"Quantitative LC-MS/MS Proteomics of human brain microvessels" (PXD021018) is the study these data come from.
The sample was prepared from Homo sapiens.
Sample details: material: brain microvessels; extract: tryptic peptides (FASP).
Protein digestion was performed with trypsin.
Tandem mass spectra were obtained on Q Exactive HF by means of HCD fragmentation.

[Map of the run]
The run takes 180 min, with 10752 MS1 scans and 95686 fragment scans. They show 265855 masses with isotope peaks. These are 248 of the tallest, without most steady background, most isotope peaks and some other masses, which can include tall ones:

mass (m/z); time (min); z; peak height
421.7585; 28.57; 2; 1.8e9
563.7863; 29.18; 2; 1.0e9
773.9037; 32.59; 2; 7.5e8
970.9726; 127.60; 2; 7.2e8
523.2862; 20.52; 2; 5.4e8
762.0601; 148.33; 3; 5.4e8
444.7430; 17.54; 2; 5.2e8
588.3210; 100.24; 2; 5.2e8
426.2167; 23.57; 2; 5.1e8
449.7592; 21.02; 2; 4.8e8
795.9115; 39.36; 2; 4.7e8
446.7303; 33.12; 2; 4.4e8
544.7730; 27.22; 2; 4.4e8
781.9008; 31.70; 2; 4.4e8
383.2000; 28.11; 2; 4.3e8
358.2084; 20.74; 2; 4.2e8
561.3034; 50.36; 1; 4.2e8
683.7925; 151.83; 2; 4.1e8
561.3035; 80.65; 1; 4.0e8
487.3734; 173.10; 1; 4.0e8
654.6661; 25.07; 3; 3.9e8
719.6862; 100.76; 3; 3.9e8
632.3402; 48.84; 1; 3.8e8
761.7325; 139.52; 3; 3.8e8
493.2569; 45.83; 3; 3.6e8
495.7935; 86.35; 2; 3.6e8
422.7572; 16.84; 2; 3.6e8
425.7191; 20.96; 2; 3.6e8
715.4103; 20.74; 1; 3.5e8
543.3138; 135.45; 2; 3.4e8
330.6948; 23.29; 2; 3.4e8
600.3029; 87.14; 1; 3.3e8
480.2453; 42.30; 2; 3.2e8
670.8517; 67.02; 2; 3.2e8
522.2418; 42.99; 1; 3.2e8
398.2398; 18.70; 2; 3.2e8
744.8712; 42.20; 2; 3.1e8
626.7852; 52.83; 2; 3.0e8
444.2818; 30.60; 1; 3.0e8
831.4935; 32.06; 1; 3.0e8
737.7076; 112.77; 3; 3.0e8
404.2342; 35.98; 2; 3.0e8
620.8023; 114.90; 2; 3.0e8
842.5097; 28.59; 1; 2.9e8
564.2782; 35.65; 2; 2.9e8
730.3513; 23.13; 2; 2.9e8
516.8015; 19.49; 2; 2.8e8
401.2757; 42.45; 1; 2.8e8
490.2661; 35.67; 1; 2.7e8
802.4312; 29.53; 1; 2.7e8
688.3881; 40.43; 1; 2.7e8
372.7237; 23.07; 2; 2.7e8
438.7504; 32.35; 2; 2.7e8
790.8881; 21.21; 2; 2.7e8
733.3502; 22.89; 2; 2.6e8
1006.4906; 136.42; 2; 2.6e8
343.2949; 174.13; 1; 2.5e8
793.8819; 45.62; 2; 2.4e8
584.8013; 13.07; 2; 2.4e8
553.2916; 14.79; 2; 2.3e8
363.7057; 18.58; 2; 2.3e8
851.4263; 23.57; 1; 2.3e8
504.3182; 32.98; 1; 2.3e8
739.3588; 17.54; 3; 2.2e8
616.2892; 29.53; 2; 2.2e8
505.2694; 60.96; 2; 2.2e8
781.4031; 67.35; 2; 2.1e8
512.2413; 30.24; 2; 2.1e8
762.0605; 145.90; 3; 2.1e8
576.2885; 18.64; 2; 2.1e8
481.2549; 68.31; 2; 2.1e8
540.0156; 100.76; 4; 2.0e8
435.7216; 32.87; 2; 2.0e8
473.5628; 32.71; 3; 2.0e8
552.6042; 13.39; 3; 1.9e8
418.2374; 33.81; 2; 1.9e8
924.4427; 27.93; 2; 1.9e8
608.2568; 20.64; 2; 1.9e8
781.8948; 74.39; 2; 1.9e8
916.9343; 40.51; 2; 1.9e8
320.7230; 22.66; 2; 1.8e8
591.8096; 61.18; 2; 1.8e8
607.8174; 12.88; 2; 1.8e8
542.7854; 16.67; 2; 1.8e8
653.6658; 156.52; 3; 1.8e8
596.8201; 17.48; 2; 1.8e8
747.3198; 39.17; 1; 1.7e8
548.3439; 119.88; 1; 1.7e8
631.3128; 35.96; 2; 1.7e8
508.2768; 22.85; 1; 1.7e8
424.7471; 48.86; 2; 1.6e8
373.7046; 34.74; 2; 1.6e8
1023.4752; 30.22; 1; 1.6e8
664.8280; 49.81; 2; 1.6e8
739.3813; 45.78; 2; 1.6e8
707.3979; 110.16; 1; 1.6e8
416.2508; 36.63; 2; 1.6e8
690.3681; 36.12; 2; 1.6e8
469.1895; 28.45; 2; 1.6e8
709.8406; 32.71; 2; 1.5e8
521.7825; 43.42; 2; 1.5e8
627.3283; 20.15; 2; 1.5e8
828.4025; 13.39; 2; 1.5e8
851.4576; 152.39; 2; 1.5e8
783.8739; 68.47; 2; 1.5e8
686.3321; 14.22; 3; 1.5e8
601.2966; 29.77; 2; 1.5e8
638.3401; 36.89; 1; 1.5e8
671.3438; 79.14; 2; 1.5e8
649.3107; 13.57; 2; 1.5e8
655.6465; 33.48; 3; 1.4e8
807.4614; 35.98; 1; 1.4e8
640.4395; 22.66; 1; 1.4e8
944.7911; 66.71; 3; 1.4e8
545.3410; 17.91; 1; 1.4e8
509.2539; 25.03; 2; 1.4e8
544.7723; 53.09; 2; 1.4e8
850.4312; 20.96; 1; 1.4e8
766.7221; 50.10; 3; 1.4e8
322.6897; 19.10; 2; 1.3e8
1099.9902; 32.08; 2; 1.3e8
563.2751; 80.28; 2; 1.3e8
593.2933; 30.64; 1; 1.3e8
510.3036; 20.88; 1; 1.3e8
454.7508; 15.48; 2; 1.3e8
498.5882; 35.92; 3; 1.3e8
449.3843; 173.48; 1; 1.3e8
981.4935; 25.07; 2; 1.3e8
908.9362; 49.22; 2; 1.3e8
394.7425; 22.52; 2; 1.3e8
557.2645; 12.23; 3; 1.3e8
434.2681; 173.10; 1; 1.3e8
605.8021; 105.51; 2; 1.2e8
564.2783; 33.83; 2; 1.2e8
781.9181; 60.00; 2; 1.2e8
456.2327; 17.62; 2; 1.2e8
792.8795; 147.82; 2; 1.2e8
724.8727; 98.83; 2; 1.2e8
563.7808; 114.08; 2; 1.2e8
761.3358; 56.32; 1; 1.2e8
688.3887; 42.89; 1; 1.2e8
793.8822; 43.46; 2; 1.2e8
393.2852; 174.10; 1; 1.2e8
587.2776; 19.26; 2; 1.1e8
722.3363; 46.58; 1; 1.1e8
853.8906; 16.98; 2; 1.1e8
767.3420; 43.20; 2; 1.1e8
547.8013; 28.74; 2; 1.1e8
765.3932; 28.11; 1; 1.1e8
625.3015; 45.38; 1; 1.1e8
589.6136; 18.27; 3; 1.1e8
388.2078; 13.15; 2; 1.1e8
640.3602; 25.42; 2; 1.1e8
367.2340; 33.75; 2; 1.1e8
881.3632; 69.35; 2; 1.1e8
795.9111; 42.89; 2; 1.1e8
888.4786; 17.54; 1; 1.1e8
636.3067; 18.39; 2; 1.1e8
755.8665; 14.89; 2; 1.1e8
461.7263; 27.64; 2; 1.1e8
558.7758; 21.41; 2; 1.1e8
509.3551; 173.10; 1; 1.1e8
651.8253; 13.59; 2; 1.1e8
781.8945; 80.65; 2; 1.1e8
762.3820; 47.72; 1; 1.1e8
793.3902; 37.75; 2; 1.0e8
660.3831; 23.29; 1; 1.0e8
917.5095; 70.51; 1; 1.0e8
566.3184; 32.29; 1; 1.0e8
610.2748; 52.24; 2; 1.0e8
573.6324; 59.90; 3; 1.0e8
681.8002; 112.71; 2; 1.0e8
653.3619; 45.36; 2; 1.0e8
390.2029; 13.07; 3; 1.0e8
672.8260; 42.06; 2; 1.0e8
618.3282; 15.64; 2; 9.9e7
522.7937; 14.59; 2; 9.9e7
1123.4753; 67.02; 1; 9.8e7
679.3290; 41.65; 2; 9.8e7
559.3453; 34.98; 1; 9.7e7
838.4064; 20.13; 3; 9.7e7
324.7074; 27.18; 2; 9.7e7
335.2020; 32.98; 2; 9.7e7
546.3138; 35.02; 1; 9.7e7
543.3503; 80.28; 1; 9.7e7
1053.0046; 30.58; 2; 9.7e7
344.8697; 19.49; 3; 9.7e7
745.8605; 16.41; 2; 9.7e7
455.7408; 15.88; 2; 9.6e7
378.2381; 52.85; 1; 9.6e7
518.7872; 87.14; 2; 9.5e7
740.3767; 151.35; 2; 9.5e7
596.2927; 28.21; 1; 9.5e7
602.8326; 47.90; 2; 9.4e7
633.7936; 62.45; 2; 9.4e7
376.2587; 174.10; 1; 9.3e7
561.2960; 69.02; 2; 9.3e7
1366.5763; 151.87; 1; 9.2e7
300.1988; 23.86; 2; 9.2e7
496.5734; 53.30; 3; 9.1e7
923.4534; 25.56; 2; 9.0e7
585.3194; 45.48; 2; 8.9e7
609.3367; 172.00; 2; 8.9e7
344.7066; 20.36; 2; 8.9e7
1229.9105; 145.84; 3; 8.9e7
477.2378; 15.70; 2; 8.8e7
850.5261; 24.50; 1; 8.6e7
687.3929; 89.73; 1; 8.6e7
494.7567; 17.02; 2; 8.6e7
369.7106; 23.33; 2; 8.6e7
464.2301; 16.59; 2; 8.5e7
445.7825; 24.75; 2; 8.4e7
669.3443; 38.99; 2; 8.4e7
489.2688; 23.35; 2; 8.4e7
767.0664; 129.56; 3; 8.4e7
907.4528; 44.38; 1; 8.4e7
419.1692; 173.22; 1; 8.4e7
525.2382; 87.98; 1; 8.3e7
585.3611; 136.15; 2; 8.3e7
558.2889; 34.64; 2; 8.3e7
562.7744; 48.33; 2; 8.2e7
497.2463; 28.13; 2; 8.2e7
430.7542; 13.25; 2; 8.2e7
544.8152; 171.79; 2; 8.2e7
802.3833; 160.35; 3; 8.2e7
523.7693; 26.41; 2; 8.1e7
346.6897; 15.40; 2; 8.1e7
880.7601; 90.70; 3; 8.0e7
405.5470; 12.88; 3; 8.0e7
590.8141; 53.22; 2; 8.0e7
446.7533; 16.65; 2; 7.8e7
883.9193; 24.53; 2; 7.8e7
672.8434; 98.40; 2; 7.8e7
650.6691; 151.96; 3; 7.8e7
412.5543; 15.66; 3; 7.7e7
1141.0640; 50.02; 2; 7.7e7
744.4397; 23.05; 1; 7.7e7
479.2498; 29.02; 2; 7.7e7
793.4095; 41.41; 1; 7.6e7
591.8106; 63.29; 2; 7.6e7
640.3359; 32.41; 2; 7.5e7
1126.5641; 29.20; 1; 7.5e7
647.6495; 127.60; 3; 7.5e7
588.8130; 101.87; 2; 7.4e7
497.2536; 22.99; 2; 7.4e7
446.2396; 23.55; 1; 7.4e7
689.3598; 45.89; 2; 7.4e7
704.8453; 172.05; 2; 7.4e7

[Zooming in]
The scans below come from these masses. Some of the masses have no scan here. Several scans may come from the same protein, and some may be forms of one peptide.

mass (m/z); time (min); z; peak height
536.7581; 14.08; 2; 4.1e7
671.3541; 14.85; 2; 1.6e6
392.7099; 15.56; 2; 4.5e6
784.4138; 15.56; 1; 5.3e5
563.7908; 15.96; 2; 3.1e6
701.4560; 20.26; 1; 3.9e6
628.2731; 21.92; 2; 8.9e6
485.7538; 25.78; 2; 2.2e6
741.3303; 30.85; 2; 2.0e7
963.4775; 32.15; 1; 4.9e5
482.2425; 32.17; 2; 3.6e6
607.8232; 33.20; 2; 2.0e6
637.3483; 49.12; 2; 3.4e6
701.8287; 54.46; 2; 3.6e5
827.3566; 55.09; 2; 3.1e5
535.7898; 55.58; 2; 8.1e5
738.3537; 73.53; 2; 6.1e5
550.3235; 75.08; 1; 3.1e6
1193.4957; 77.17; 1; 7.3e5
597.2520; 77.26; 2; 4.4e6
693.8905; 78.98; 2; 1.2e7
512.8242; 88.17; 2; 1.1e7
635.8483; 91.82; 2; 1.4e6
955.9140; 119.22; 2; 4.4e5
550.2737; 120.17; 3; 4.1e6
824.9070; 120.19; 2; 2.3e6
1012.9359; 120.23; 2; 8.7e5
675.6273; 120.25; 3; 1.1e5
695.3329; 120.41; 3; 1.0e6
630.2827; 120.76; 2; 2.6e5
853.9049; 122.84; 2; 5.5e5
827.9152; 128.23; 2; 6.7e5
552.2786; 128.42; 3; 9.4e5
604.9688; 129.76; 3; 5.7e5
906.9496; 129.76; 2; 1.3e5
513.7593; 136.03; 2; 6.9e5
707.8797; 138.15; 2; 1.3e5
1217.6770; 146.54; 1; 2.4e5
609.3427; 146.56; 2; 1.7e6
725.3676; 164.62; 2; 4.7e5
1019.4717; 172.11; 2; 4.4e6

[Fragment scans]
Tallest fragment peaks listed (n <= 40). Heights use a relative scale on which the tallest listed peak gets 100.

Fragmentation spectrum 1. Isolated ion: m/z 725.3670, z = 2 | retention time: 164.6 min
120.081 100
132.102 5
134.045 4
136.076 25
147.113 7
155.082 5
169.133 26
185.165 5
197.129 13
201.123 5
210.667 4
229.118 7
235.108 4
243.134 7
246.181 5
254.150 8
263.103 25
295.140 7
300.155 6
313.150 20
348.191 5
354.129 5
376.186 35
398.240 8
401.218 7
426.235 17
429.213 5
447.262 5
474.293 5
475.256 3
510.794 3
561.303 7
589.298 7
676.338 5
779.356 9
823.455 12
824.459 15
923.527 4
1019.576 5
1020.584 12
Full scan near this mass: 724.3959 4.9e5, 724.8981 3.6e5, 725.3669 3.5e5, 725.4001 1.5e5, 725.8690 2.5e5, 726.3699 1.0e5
Sequences that fit:
#1 FDLVPVPTNLYGD (almost certain, 99%)
Assignments:
ion	m/z
Imm-F	120.081
b3	376.186
internal VP-CO	169.133
b2	263.103
Imm-Y	136.076
internal PTN	313.150
internal PTNL	426.235
internal VP	197.129
y7	779.356
internal DL	229.118
internal PTN-H2O	295.140
internal PTNLY	589.298
a4	447.262
a3	348.191
y3	354.129
internal DL-CO	201.123
y1	134.045
a2	235.108
b4	475.256

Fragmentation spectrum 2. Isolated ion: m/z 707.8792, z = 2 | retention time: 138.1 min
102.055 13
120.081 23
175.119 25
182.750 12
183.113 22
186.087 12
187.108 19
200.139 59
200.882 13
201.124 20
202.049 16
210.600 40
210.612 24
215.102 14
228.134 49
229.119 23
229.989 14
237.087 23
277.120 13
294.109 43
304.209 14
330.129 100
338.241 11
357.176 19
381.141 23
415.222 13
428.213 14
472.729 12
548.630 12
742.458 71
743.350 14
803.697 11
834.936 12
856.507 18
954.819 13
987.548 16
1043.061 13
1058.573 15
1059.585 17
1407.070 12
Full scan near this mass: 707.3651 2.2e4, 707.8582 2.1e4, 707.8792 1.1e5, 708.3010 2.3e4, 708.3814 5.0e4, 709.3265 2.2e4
Sequences that fit:
#1 NLEAMNPPLFLR (almost certain, 99%)
Assignments:
ion	m/z
y6	742.458
a2	200.139
b2	228.134
y1	175.119
Imm-F	120.081
b3	357.176
y7	856.507
y9 iso1	1059.585
y8	987.548
y9	1058.573
b4	428.213
Imm-E	102.055

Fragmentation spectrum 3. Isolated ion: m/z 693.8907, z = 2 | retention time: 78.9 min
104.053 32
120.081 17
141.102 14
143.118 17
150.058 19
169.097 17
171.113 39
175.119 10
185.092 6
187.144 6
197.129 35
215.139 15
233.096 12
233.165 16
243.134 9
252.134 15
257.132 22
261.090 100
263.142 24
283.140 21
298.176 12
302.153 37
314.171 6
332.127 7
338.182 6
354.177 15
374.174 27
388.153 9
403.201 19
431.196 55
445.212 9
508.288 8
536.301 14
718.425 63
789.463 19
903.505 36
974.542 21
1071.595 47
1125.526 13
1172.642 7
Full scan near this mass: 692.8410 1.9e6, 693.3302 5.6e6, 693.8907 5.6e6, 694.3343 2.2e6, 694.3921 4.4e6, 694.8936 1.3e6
Sequences that fit:
#1 LTTPANAPIGLYR (almost certain, 99%)
Assignments:
ion	m/z
y6	718.425
y10	1071.595
y8	903.505
b2-H2O	197.129
internal PAN	283.140
y9	974.542
y7	789.463
b2	215.139
internal PANA	354.177
y10²⁺	536.301
b3-H2O	298.176
y1	175.119
y4	508.288
y11	1172.642
a2	187.144
y2	338.182

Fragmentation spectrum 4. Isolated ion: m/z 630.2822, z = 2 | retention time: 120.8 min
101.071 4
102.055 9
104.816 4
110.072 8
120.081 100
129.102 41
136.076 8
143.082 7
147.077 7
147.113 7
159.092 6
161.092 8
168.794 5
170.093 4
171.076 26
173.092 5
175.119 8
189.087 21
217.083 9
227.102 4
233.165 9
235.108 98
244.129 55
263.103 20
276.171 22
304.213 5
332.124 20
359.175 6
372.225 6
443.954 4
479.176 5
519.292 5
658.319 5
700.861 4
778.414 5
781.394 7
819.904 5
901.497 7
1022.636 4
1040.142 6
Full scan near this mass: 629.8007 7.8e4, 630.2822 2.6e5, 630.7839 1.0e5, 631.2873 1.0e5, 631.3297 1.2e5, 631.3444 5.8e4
Sequences that fit:
#1 DFSEFDFKPQ (almost certain, 99%)
Assignments:
ion	m/z
Imm-F	120.081
a2	235.108
y2	244.129
internal FK	276.171
internal SE-CO	189.087
b2	263.103
b3-H2O	332.124
internal SE	217.083
Imm-E	102.055
y1	147.077
y6	781.394
y3	372.225
y4	519.292
b4	479.176
y2-NH3	227.102
Imm-Q	101.071

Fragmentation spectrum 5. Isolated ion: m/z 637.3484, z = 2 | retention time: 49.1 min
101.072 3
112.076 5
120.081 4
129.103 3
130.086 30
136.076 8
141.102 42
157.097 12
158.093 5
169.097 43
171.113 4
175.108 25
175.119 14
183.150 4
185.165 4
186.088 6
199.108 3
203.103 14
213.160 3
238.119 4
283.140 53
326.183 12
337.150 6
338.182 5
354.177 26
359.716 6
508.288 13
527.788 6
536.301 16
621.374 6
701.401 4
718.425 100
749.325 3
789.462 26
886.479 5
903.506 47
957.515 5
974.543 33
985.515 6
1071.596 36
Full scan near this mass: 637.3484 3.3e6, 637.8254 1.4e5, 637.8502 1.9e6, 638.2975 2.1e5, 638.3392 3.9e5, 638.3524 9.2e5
Against scan 3, the neutral mass is about 113.08 Da lighter. The peaks in common include that scan's y2, y4, y6, y7, y8, y9, y10 and y10²⁺.
Sequences that fit:
#1 TTPANAPIGLYR (almost certain, 99%)
Assignments:
ion	m/z
y6	718.425
internal PAN	283.140
y8	903.506
internal PA	169.097
internal PA-CO	141.102
y10	1071.596
y9	974.543
y7	789.462
internal PANA	354.177
a2	175.108
y10²⁺	536.301
y1	175.119
b2	203.103
y4	508.288
Imm-Y	136.076
y6²⁺	359.716
internal AN	186.088
y10-NH3²⁺	527.788
y5	621.374
y2	338.182
y8-NH3	886.479
y1-NH3	158.093
y9-NH3	957.515
y6-NH3	701.401
internal IG	171.113
internal TP	199.108

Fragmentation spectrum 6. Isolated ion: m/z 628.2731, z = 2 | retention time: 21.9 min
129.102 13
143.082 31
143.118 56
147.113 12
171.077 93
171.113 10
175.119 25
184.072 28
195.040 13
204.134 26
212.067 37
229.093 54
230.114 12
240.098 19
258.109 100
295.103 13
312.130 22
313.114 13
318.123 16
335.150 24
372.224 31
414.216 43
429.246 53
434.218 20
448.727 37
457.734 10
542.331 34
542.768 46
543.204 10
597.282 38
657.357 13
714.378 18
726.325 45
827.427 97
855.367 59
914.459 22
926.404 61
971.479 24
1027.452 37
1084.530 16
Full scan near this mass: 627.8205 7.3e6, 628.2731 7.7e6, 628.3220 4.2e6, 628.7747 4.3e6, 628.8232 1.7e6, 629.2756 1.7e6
Sequences that fit:
#1 NNTAEEYVC[+57.0215]R (almost certain, 99%)
Assignments:
ion	m/z
y7	926.404
y6	855.367
b2	229.093
y5	726.325
y4	597.282
b2-NH3	212.067
y8	1027.452
y1	175.119
y2	335.150
b3-H2O	312.130
y3	434.218
y2-NH3	318.123
b3-NH3	313.114

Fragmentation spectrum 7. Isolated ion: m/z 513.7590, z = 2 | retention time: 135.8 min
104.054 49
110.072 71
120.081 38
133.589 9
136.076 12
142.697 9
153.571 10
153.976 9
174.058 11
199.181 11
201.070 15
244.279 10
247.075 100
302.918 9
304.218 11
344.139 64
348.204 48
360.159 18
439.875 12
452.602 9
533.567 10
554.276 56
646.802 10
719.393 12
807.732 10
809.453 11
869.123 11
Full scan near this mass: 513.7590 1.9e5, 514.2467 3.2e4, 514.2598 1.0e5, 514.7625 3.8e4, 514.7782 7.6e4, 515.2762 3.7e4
Sequences that fit:
#1 MDLLPLHMG (almost certain, 98%)
Assignments:
ion	m/z
b2	247.075
Imm-H	110.072
y3	344.139
y5	554.276
Imm-M	104.054
internal PLH	348.204
b3	360.159

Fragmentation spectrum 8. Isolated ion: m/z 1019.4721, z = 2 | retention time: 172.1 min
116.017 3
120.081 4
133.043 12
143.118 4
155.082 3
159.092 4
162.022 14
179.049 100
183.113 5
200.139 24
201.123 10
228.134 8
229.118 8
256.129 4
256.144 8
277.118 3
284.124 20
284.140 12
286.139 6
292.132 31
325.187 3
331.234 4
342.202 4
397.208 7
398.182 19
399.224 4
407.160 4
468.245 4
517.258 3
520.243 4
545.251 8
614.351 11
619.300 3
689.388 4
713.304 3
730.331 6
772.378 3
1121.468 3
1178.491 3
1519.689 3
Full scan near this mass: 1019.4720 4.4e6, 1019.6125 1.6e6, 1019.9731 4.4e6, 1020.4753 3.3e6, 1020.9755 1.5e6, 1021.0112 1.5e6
Sequences that fit:
#1 NIPWNFGQFEDGILDIC[+57.0215] (highly likely, 90%)
Assignments:
ion	m/z
y1	179.049
y2	292.132
a2	200.139
internal PWN	398.182
internal PW	284.140
Imm-C(cam)	133.043
internal LD-CO	201.123
internal PWNF	545.251
internal PW-CO	256.144
b2	228.134
internal LD	229.118
internal PWNFGQ	730.331
internal DGI	286.139
Imm-W	159.092
internal ILD	342.202
y3	407.160
Imm-F	120.081
y4	520.243
internal DGIL	399.224
b6	772.378
b3	325.187
internal FE	277.118

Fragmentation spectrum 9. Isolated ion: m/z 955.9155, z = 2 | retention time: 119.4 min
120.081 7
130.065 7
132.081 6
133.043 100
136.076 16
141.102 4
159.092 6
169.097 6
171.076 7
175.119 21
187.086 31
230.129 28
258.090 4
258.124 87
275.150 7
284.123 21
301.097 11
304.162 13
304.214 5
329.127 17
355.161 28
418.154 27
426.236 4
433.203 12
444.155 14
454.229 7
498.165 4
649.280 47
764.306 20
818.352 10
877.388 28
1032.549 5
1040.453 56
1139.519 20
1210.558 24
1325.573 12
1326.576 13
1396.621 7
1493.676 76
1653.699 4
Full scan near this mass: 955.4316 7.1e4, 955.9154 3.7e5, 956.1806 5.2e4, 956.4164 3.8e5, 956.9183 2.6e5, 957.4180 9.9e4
Sequences that fit:
#1 AWC[+57.0215]PADAVYLDSEEER (almost certain, 99%)
Assignments:
ion	m/z
Imm-C(cam)	133.043
b2	258.124
y13	1493.676
y8	1040.453
y5	649.280
y7	877.388
internal PADA	355.161
a2	230.129
b3	418.154
y10	1210.558
internal PAD	284.123
y1	175.119
y6	764.306
y9	1139.519
internal C[+57.0215]PA	329.127
Imm-Y	136.076
internal C[+57.0215]PAD	444.155
y2	304.162
y3	433.203
y14-H2O²⁺	818.352
y12	1396.621
internal PADAV	454.229
Imm-W	159.092
internal PA	169.097
internal PA-CO	141.102
y14	1653.699
internal C[+57.0215]P	258.090

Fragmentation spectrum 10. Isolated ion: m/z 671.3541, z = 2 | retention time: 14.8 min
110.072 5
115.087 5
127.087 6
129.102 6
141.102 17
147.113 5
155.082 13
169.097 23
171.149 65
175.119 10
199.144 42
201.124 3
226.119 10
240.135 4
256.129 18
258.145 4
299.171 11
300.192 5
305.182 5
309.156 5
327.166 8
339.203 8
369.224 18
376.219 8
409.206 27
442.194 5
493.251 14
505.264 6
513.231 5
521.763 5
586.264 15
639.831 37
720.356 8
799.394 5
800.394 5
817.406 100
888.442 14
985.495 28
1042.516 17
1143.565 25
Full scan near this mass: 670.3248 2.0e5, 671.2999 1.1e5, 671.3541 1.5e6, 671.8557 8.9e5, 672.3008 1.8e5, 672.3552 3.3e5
Sequences that fit:
#1 VVTGPAPSQEAGTK (almost certain, 99%)
Assignments:
ion	m/z
y8	817.406
a2	171.149
b2	199.144
y10	985.495
y8²⁺	409.206
y12	1143.565
internal PA	169.097
internal TGP	256.129
internal PA-CO	141.102
y11	1042.516
y9	888.442
y10²⁺	493.251
internal GP	155.082
internal GPA	226.119
y7	720.356
internal TGPA	327.166
y4	376.219
b4-H2O	339.203
internal GP-CO	127.087
y5	505.264
y1-H2O	129.102
b3	300.192
internal PSQEA	513.231
y3	305.182
internal PSQE	442.194
y1	147.113
y11²⁺	521.763
y8-H2O	799.394
internal VTG-H2O	240.135
internal VTG	258.145
internal VT	201.124

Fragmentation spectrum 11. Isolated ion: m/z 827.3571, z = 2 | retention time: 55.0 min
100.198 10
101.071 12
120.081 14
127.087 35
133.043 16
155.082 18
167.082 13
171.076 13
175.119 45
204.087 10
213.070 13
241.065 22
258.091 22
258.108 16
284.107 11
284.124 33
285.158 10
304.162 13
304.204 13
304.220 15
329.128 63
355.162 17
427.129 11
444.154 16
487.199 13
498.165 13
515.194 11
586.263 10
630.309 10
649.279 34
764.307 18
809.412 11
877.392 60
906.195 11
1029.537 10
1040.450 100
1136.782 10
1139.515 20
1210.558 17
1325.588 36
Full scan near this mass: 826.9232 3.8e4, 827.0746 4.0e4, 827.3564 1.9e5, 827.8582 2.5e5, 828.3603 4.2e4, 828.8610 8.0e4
Relative to scan 9, this peptide measures about 257.12 Da lighter. Shared peaks include scan 9's y1, y2, y5, y6, y7, y8, y9 and y10.
Sequences that fit:
#1 C[+57.0215]PADAVYLDSEEER (almost certain, 99%)
Assignments:
ion	m/z
y8	1040.450
b3	329.128
y7	877.392
y1	175.119
y11	1325.588
y5	649.279
internal PAD	284.124
b2	258.091
y9	1139.515
y6	764.307
y10	1210.558
internal PADA	355.162
internal ADA	258.108
b4	444.154
a1	133.043
y2	304.162
a5	487.199
b5	515.194

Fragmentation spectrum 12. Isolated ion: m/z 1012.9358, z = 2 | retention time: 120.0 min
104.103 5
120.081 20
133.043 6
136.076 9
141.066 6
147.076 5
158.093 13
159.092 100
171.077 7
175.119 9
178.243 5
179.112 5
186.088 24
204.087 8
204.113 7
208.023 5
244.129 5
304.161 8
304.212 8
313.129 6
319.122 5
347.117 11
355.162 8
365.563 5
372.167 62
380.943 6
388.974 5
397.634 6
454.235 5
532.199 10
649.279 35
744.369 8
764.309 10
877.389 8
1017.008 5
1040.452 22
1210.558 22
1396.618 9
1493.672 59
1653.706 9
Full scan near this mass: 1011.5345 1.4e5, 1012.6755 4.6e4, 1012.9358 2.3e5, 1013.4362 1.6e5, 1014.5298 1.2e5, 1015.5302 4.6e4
Relative to scan 9, this peptide measures about 114.04 Da heavier. Recurring here: that scan's y5, y6, y7, y8, y10, y12, y13 and y14. Moved by the same mass: scan 9's b2 to 372.167 (b3 here), b3 to 532.199 (b4 here).
Sequences that fit:
#1 NAWC[+57.0215]PADAVYLDSEEER (almost certain, 99%)
Assignments:
ion	m/z
Imm-W	159.092
b3	372.167
y13	1493.672
y5	649.279
b2	186.088
y8	1040.452
y10	1210.558
a2	158.093
internal WC[+57.0215]	347.117
b4	532.199
y6	764.309
y1	175.119
Imm-Y	136.076
y12	1396.618
y14	1653.706
internal PADA	355.162
y2	304.161
y7	877.389
Imm-C(cam)	133.043
internal WC[+57.0215]-CO	319.122

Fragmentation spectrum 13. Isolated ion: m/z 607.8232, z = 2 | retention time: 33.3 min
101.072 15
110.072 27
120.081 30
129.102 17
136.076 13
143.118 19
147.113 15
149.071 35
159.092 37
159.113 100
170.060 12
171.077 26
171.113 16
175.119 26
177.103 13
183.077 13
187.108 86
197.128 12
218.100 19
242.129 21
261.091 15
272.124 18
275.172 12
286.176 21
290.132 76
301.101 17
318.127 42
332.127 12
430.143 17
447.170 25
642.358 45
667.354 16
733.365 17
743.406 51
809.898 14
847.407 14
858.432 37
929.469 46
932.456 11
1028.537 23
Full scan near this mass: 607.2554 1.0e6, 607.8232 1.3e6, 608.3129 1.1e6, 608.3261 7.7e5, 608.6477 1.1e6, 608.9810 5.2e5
Sequences that fit:
#1 SVVADTPELQR (almost certain, 99%)
Assignments:
ion	m/z
a2	159.113
b2	187.108
y6	743.406
y8	929.469
y5	642.358
y7	858.432
y1	175.119
y9	1028.537
b3	286.176
internal VA-CO	143.118
internal VA	171.113
Imm-Q	101.072

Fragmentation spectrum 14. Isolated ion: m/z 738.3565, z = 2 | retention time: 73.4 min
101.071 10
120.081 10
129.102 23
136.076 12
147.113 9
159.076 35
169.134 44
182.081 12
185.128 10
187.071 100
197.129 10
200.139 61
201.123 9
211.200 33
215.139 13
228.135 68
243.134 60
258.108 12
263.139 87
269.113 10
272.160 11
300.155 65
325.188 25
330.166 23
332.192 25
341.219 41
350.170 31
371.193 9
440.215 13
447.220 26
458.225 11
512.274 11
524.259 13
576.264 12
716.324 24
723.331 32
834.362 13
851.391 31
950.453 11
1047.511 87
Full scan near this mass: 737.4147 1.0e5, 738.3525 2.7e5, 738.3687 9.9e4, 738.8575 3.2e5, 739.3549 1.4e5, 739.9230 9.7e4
Sequences that fit:
#1 DALEPVQFEDGQK (almost certain, 99%)
Assignments:
ion	m/z
b2	187.071
y9	1047.511
internal VQ	228.135
b3	300.155
internal VQ-CO	200.139
internal LE	243.134
internal PV-CO	169.134
a2	159.076
y6	723.331
y7	851.391
y4	447.220
y3	332.192
internal PVQ	325.188
internal PVQFED	716.324
y1-H2O	129.102
internal LE-CO	215.139
y7-NH3	834.362
y9²⁺	524.259
y5	576.264
a3	272.160
y8	950.453
Imm-Q	101.071
internal PV	197.129
Imm-F	120.081
internal AL	185.128
y1	147.113

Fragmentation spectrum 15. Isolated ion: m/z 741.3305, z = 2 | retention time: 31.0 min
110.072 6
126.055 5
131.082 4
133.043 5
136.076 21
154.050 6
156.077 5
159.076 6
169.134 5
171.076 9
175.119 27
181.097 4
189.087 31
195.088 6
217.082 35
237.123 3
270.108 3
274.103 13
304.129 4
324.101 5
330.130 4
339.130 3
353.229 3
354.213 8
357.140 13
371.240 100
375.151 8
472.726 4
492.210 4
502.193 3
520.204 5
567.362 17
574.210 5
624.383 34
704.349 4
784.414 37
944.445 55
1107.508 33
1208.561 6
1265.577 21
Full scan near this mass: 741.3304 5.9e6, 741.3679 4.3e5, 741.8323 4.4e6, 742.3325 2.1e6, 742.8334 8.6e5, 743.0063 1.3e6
Sequences that fit:
#1 SEGTYC[+57.0215]C[+57.0215]GPVPVR (almost certain, 99%)
Assignments:
ion	m/z
y3	371.240
y8	944.445
y7	784.414
b2	217.082
y6	624.383
y9	1107.508
a2	189.087
y1	175.119
Imm-Y	136.076
y11	1265.577
y5	567.362
b4-H2O	357.140
b3	274.103
y3-NH3	354.213
b4	375.151
internal GT	159.076
y10	1208.561
b5-H2O	520.204
Imm-C(cam)	133.043
internal YC[+57.0215]	324.101
internal GT-CO	131.082
y8²⁺	472.726
y3-H2O	353.229

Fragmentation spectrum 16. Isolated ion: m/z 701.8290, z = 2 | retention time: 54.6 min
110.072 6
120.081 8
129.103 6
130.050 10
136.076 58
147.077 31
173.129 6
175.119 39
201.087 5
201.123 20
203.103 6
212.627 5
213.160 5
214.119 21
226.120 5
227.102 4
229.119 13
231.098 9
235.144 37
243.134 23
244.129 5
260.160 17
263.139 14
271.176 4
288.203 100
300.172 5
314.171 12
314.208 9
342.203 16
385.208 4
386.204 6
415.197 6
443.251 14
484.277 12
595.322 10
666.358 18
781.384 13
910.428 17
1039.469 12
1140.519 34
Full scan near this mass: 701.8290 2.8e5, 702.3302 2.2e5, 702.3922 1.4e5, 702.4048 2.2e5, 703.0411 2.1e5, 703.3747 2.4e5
Sequences that fit:
#1 VYTEEDAASYVR (almost certain, 99%)
Assignments:
ion	m/z
Imm-Y	136.076
y1	175.119
a2	235.144
y10	1140.519
y6	666.358
y8	910.428
b2	263.139
y7	781.384
y9	1039.469
y5	595.322

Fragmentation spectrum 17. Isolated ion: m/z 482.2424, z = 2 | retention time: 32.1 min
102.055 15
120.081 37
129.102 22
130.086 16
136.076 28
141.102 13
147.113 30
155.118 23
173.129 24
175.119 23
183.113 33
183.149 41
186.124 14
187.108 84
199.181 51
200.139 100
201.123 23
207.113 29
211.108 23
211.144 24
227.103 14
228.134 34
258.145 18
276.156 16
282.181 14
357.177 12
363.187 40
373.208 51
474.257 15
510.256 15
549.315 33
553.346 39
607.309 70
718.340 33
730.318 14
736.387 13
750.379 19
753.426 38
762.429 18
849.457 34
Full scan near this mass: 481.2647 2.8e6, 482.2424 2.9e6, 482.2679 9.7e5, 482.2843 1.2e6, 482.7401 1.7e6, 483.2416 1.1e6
Sequences that fit:
#1 NLEPFSEK (almost certain, 99%)
Assignments:
ion	m/z
a2	200.139
y5	607.309
y3	363.187
Imm-F	120.081
b2	228.134
y6-H2O	718.340
y1	147.113
b2-NH3	211.108
y1-H2O	129.102
y2-H2O	258.145
y1-NH3	130.086
y2	276.156
Imm-E	102.055
y4	510.256
b3	357.177

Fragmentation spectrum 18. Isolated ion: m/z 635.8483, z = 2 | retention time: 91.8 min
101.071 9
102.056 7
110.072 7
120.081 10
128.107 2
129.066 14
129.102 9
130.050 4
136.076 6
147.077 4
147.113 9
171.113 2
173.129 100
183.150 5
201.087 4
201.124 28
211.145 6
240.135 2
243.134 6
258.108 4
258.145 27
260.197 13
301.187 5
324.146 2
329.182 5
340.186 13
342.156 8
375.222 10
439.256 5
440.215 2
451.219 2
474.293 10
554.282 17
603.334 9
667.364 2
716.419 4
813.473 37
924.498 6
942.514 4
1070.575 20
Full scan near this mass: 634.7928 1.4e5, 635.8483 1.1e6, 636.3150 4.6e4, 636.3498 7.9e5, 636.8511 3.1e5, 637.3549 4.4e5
Sequences that fit:
#1 SLGAEPLEVDLK (almost certain, 99%)
Assignments:
ion	m/z
a2	173.129
y7	813.473
b2	201.124
b3	258.145
y10	1070.575
internal PLEVD	554.282
internal GA	129.066
internal EPL	340.186
y2	260.197
y3	375.222
y4	474.293
internal GA-CO	101.071
y1-H2O	129.102
y5	603.334
y1	147.113
Imm-E	102.056
internal PL	211.145
internal LE	243.134
y8-H2O	924.498
a4	301.187
internal PLEV	439.256
b4	329.182
internal PL-CO	183.150
y6	716.419
y8	942.514
internal GAE	258.108
internal AE	201.087
b3-H2O	240.135
internal LG	171.113
internal PLEVDL	667.364
b5-H2O	440.215

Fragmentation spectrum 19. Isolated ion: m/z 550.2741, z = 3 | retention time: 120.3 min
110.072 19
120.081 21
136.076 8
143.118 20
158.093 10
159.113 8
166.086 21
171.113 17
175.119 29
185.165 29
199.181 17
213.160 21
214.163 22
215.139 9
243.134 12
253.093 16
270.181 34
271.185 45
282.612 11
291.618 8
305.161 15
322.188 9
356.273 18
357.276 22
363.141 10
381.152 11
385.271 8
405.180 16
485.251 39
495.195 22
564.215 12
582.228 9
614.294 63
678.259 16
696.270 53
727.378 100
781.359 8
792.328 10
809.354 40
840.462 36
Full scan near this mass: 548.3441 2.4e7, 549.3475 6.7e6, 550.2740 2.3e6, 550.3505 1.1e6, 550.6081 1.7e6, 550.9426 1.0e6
Sequences that fit:
#1 HDQNSNLLIEYFR (almost certain, 99%)
Assignments:
ion	m/z
y5	727.378
y4	614.294
b6	696.270
b7	809.354
y3	485.251
y6	840.462
y1	175.119
b4	495.195
Imm-F	120.081
Imm-H	110.072
b7²⁺	405.180
b6-H2O	678.259
b2	253.093
y2-NH3	305.161
internal IE	243.134
b5-H2O	564.215
b5-H2O²⁺	282.612
b3	381.152
b3-H2O	363.141
b7-NH3	792.328
y1-NH3	158.093
b5	582.228
internal IE-CO	215.139
y2	322.188
a7	781.359
Imm-Y	136.076
b5²⁺	291.618

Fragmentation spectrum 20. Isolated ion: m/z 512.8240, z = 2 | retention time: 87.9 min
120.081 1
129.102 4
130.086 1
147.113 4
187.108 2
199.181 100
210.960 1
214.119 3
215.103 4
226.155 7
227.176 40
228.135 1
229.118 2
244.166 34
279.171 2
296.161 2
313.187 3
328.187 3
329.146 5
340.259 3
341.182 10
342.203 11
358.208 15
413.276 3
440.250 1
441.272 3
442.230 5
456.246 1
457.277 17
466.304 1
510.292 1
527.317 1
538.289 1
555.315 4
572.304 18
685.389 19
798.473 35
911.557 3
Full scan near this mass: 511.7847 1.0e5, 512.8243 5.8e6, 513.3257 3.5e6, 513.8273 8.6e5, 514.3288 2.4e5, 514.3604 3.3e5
Sequences that fit:
#1 LILLDVNPK (almost certain, 99%)
Assignments:
ion	m/z
a2	199.181
b2	227.176
y7	798.473
y2	244.166
y6	685.389
y5	572.304
y4	457.277
y3	358.208
internal LLD	342.203
y3-NH3	341.182
y2-H2O	226.155
internal LDVN	442.230
internal DVN	329.146
y1-H2O	129.102
y1	147.113
internal DV	215.103
b3	340.259
internal LLDV	441.272
internal LDV	328.187
y8	911.557
internal VN	214.119
internal DV-CO	187.108
internal LD	229.118
y1-NH3	130.086
y4-NH3	440.250

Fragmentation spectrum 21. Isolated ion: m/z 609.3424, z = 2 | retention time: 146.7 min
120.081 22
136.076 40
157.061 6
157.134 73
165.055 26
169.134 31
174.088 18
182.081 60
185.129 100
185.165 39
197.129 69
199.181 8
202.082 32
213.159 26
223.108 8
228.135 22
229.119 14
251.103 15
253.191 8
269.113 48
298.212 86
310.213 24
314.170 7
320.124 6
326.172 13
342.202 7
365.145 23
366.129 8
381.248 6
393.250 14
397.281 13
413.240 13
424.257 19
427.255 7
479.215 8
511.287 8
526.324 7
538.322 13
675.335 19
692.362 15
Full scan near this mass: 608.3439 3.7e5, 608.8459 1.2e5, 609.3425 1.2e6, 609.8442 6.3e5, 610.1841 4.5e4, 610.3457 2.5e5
Sequences that fit:
#1 ALLVEPVINSY (almost certain, 99%)
Assignments:
ion	m/z
b2	185.129
b3	298.212
a2	157.134
internal PV	197.129
y1	182.081
y2	269.113
Imm-Y	136.076
internal LV-CO	185.165
internal NS	202.082
internal PV-CO	169.134
internal LV	213.159
internal PVI	310.213
y3-H2O	365.145
internal IN	228.135
y6-NH3	675.335
internal PVIN	424.257
internal NS-CO	174.088
y2-H2O	251.103
y6	692.362
internal VE	229.119
b4	397.281
internal VEP	326.172
internal PVINS	511.287
y4-NH3	479.215
y3-NH3	366.129
b5	526.324
internal LVE	342.202

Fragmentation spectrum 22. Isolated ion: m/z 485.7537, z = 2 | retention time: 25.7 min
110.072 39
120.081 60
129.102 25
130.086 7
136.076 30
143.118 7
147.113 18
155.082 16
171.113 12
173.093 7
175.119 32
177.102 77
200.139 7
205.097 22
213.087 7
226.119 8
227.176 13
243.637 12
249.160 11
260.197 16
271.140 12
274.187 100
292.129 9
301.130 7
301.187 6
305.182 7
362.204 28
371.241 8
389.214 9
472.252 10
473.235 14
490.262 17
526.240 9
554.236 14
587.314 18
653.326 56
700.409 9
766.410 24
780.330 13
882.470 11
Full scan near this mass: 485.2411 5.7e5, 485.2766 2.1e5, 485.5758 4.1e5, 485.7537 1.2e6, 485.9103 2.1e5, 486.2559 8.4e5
Sequences that fit:
#1 GFIYQGSAK (almost certain, 99%)
Assignments:
ion	m/z
a2	177.102
Imm-F	120.081
y6	653.326
Imm-Y	136.076
y4	362.204
y1-H2O	129.102
y7	766.410
b2	205.097
y1	147.113
y5	490.262
y5-NH3	473.235
y5-H2O	472.252
internal YQ	292.129
y1-NH3	130.086
y2-H2O	200.139
y3	305.182
y4-NH3²⁺	173.093

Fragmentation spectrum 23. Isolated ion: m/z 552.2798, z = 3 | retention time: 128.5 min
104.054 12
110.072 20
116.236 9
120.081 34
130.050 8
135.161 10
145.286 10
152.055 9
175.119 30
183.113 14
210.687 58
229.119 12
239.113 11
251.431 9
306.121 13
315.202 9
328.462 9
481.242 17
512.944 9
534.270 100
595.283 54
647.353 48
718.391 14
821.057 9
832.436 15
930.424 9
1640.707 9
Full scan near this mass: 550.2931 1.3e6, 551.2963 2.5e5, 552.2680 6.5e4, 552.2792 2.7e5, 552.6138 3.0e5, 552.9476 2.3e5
Sequences that fit:
#1 HTEINLDNAIDMIR (almost certain, 99%)
Assignments:
ion	m/z
y4	534.270
b5	595.283
y5	647.353
y1	175.119
Imm-H	110.072
b4	481.242
y7	832.436
y6	718.391
Imm-M	104.054
internal LD	229.119
b2	239.113

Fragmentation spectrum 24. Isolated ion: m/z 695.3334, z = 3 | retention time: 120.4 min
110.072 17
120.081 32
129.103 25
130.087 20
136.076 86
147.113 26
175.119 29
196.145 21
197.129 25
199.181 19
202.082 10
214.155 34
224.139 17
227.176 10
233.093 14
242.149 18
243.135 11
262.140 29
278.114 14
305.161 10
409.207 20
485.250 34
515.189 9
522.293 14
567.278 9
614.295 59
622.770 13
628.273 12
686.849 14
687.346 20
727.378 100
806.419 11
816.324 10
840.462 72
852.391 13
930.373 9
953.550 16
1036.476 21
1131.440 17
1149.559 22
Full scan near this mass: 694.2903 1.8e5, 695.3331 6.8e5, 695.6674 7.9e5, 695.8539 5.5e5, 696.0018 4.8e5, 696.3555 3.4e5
Compared with scan 19, this peptide measures about 435.18 Da heavier. Recurring here: that scan's y1, y3, y4, y5 and y6. Moved by the same mass, divided by the ion's charge: scan 19's b3 to 816.324 (b7 here), b4 to 930.373 (b8 here), b6 to 1131.440 (b10 here), b7²⁺ to 622.770 (b11²⁺ here).
Sequences that fit:
#1 YNSAHDQNSNLLIEYFR (almost certain, 99%)
Assignments:
ion	m/z
y5	727.378
Imm-Y	136.076
y6	840.462
y4	614.295
y3	485.250
Imm-F	120.081
y1	175.119
internal LL-CO	199.181
Imm-H	110.072
b10	1131.440
y7	953.550
b2	278.114
b11²⁺	622.770
internal IE	243.135
internal LL	227.176
b7	816.324
internal NS	202.082
y2-NH3	305.161
b8	930.373

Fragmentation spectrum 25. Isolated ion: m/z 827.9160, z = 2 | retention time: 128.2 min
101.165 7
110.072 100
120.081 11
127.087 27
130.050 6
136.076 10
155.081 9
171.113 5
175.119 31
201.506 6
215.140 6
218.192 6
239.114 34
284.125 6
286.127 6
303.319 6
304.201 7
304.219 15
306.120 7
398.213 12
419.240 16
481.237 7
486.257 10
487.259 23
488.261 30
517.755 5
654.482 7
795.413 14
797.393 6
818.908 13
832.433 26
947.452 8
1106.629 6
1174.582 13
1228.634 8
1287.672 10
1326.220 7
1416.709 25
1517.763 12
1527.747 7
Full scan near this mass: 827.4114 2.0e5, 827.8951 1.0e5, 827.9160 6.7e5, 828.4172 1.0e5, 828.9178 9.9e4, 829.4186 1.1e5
Same neutral mass as scan 23, at another charge and at about the same time. The peaks in common include that scan's b2, b4, y1 and y7.
Sequences that fit:
#1 HTEINLDNAIDMIR (almost certain, 99%)
Assignments:
ion	m/z
Imm-H	110.072
b2	239.114
y1	175.119
y7	832.433
y12	1416.709
y3	419.240
y10	1174.582
prec-H2O²⁺	818.908
y13	1517.763
y11	1287.672
y8	947.452
b4	481.237

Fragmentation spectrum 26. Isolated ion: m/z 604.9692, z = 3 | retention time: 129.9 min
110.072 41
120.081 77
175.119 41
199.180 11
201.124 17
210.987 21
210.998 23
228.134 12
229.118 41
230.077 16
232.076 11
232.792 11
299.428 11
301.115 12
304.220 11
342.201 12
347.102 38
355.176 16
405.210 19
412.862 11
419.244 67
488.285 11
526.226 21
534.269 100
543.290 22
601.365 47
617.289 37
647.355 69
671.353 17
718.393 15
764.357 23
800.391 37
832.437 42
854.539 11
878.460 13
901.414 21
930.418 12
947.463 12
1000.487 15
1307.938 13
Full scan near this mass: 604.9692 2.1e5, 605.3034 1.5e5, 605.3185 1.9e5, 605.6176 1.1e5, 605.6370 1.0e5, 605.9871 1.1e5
Relative to scan 23, the neutral mass is about 158.07 Da heavier. The peaks in common include scan 23's y1, y4, y5, y6 and y7.
Sequences that fit:
#1 GTHTEINLDNAIDMIR (almost certain, 99%)
Assignments:
ion	m/z
y4	534.269
y5	647.355
y3	419.244
y7	832.437
Imm-H	110.072
y1	175.119
b5	526.226
y6	718.393
internal DNA	301.115
y8	947.463

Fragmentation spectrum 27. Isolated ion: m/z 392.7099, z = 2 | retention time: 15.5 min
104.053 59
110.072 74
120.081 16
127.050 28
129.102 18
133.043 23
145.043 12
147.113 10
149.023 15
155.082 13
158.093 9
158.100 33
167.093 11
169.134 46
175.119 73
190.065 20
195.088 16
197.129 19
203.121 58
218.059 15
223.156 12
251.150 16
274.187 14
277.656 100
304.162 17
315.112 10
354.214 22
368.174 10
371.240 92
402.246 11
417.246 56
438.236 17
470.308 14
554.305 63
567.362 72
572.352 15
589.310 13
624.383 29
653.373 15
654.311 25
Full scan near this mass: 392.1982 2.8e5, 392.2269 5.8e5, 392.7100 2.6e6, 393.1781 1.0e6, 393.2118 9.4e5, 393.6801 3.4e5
Compared with scan 15, this peptide measures about 697.24 Da lighter. Recurring here: scan 15's y1, y3, y5 and y6.
Sequences that fit:
#1 C[+57.0215]GPVPVR (almost certain, 99%)
Assignments:
ion	m/z
y3	371.240
y1	175.119
y5	567.362
y6	624.383
a1	133.043
y3-NH3	354.214
a2	190.065
b2	218.059
y2	274.187
y4	470.308
b3	315.112
y1-NH3	158.093

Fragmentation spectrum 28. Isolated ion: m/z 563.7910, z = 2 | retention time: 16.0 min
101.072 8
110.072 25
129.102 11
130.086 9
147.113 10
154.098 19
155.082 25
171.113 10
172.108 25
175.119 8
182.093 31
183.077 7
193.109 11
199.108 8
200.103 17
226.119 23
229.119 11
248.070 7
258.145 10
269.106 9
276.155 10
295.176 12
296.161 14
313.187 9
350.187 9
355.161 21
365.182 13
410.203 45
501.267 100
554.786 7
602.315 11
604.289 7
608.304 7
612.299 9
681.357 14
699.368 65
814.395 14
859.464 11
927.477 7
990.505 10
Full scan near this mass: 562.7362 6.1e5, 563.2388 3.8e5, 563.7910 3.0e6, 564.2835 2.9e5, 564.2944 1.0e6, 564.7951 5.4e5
Sequences that fit:
#1 QALDPTPQEK (almost certain, 99%)
Assignments:
ion	m/z
y4	501.267
y6	699.368
b4-H2O	410.203
b2-H2O	182.093
a2	172.108
internal PQ	226.119
internal PQE	355.161
b2	200.103
b3-NH3	296.161
y6-H2O	681.357
y7	814.395
b3-H2O	295.176
internal LD	229.119
y5	602.315
y1-H2O	129.102
internal PT-CO	171.113
y2-H2O	258.145
y2	276.155
y1	147.113
b3	313.187
y6²⁺	350.187
y1-NH3	130.086
internal PT	199.108
a1	101.072
y8	927.477
b6-H2O	608.304
prec-H2O²⁺	554.786
b2-NH3	183.077

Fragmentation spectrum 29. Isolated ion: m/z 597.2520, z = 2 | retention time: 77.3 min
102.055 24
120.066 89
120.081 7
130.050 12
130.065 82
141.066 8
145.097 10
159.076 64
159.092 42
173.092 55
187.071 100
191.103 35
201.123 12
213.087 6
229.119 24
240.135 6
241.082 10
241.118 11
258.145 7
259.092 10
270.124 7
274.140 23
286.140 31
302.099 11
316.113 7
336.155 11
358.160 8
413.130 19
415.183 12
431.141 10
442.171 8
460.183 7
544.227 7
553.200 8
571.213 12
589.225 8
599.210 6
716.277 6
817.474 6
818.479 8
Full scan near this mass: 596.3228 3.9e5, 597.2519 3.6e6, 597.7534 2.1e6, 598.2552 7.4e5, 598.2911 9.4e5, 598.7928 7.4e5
Sequences that fit:
#1 DAVEEGDWTAT (almost certain, 99%)
Assignments:
ion	m/z
b2	187.071
y1	120.066
a2	159.076
y2-H2O	173.092
Imm-W	159.092
y2	191.103
b3	286.140
y1-H2O	102.055
internal VE	229.119
y3-H2O	274.140
b4	415.183
internal VE-CO	201.123
internal EGD	302.099
internal EEGD	431.141
internal EE	259.092
internal EE-H2O	241.082
internal VEE	358.160
a3	258.145
internal GDWT	460.183
internal EEG	316.113
b5	544.227
b7	716.277

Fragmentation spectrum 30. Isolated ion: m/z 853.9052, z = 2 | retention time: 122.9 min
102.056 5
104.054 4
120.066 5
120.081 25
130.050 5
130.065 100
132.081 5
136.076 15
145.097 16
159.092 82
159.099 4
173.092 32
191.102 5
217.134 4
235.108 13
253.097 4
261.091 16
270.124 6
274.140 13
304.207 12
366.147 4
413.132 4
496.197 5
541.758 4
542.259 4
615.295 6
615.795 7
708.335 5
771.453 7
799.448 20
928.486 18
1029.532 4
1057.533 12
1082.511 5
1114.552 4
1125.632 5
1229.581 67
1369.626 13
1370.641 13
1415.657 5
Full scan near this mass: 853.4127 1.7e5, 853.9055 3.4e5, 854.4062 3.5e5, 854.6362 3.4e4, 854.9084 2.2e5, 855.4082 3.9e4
Relative to scan 29, this peptide measures about 513.31 Da heavier. Shared peaks include scan 29's y1 and y2. Moved by the same mass: scan 29's b3 to 799.448 (b7 here), b4 to 928.486 (b8 here), b5 to 1057.533 (b9 here), b7 to 1229.581 (b11 here).
Sequences that fit:
#1 FPLRDAVEEGDWTAT (almost certain, 99%)
Assignments:
ion	m/z
Imm-W	159.092
b11	1229.581
y2-H2O	173.092
Imm-F	120.081
b7	799.448
b8	928.486
y3-H2O	274.140
b9	1057.533
a7	771.453
b11²⁺ iso1	615.795
b11²⁺	615.295
b12	1415.657
b12²⁺	708.335
y2	191.102
y1	120.066
y1-H2O	102.056
a9	1029.532
a2	217.134
b10	1114.552

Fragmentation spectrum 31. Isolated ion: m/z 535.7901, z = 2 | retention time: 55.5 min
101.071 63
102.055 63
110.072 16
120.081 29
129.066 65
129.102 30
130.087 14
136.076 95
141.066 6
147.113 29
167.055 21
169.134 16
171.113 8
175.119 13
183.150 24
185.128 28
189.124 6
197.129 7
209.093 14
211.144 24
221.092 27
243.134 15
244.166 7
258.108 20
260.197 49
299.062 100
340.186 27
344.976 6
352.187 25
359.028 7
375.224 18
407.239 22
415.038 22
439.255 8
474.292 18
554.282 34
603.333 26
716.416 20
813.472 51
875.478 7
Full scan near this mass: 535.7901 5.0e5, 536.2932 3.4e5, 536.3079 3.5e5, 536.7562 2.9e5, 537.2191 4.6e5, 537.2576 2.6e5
Relative to scan 18, the neutral mass is about 200.12 Da lighter. The peaks in common include scan 18's y1, y2, y3, y4, y5, y6 and y7. Shifted by that mass: that scan's b4 to 129.066 (b2 here).
Sequences that fit:
#1 GAEPLEVDLK (almost certain, 99%)
Assignments:
ion	m/z
b2	129.066
Imm-E	102.055
a2	101.071
y7	813.472
y2	260.197
internal PLEVD	554.282
y1-H2O	129.102
y1	147.113
internal EPL	340.186
y5	603.333
y7²⁺	407.239
b3	258.108
y6	716.416
y3	375.224
y4	474.292
y1-NH3	130.087
internal PLEV	439.255

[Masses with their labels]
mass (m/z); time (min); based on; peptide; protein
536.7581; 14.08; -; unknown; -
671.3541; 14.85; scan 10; VVTGPAPSQEAGTK; TGM2
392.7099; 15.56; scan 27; C[+57.0215]GPVPVR; TGM2
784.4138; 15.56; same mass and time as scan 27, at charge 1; C[+57.0215]GPVPVR; TGM2
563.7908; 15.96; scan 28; QALDPTPQEK; TGM2
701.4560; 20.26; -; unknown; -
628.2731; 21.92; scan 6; NNTAEEYVC[+57.0215]R; TGM2
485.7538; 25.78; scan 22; GFIYQGSAK; TGM2
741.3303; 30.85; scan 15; SEGTYC[+57.0215]C[+57.0215]GPVPVR; TGM2
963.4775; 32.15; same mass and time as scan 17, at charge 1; NLEPFSEK; TGM2
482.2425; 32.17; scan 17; NLEPFSEK; TGM2
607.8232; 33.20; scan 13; SVVADTPELQR; LASP1
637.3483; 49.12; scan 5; TTPANAPIGLYR; TGM2
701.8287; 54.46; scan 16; VYTEEDAASYVR; PRKAR1A
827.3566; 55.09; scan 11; C[+57.0215]PADAVYLDSEEER; TGM2
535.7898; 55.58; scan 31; GAEPLEVDLK; NNT
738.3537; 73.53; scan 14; DALEPVQFEDGQK; PRKAR1A
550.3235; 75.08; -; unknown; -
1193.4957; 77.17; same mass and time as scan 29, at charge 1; DAVEEGDWTAT; TGM2
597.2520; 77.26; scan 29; DAVEEGDWTAT; TGM2
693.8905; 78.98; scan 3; LTTPANAPIGLYR; TGM2
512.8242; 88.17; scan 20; LILLDVNPK; TGM2
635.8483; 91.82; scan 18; SLGAEPLEVDLK; NNT
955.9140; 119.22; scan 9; AWC[+57.0215]PADAVYLDSEEER; TGM2
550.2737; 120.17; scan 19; HDQNSNLLIEYFR; TGM2
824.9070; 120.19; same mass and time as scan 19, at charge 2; HDQNSNLLIEYFR; TGM2
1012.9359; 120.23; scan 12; NAWC[+57.0215]PADAVYLDSEEER; TGM2
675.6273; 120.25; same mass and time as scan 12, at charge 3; NAWC[+57.0215]PADAVYLDSEEER; TGM2
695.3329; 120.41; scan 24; YNSAHDQNSNLLIEYFR; TGM2
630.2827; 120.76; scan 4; DFSEFDFKPQ; UBE4A
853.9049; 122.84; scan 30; FPLRDAVEEGDWTAT; TGM2
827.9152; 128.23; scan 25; HTEINLDNAIDMIR; NNT
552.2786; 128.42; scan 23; HTEINLDNAIDMIR; NNT
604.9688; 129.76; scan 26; GTHTEINLDNAIDMIR; NNT
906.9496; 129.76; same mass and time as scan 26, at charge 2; GTHTEINLDNAIDMIR; NNT
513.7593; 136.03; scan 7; MDLLPLHMG; TGM2
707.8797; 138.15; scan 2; NLEAMNPPLFLR; UBE4A
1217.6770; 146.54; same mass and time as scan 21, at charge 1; ALLVEPVINSY; TGM2
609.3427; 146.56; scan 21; ALLVEPVINSY; TGM2
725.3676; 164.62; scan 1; FDLVPVPTNLYGD; GSN
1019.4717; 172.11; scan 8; NIPWNFGQFEDGILDIC[+57.0215]; TGM2

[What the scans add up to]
- Scans 2 and 4: 2 peptides of Ubiquitin conjugation factor E4 A (UBE4A, Q14139). These scans cover residues 775-786 and 900-909 of its 1066 residues.
- Scans 3, 5, 6, 7, 8, 9, 10, 11, 12, 15, 17, 19, 20, 21, 22, 24, 27, 28, 29 and 30: 20 peptides of Protein-glutamine gamma-glutamyltransferase 2 (TGM2, P21980). These scans cover residues 61-74, 77-91, 104-116, 140-156, 165-173, 177-202, 301-317, 355-377, 497-506, 533-540, 565-575 and 652-660 of its 687 residues.
- Scans 14 and 16: 2 peptides of cAMP-dependent protein kinase type I-alpha regulatory subunit (PRKAR1A, P10644). These scans cover residues 104-115 and 269-281 of its 381 residues.
- Scans 18, 23, 25, 26 and 31: 4 peptides of NAD(P) transhydrogenase, mitochondrial (NNT, Q13423). These scans cover residues 268-279 and 907-922 of its 1086 residues.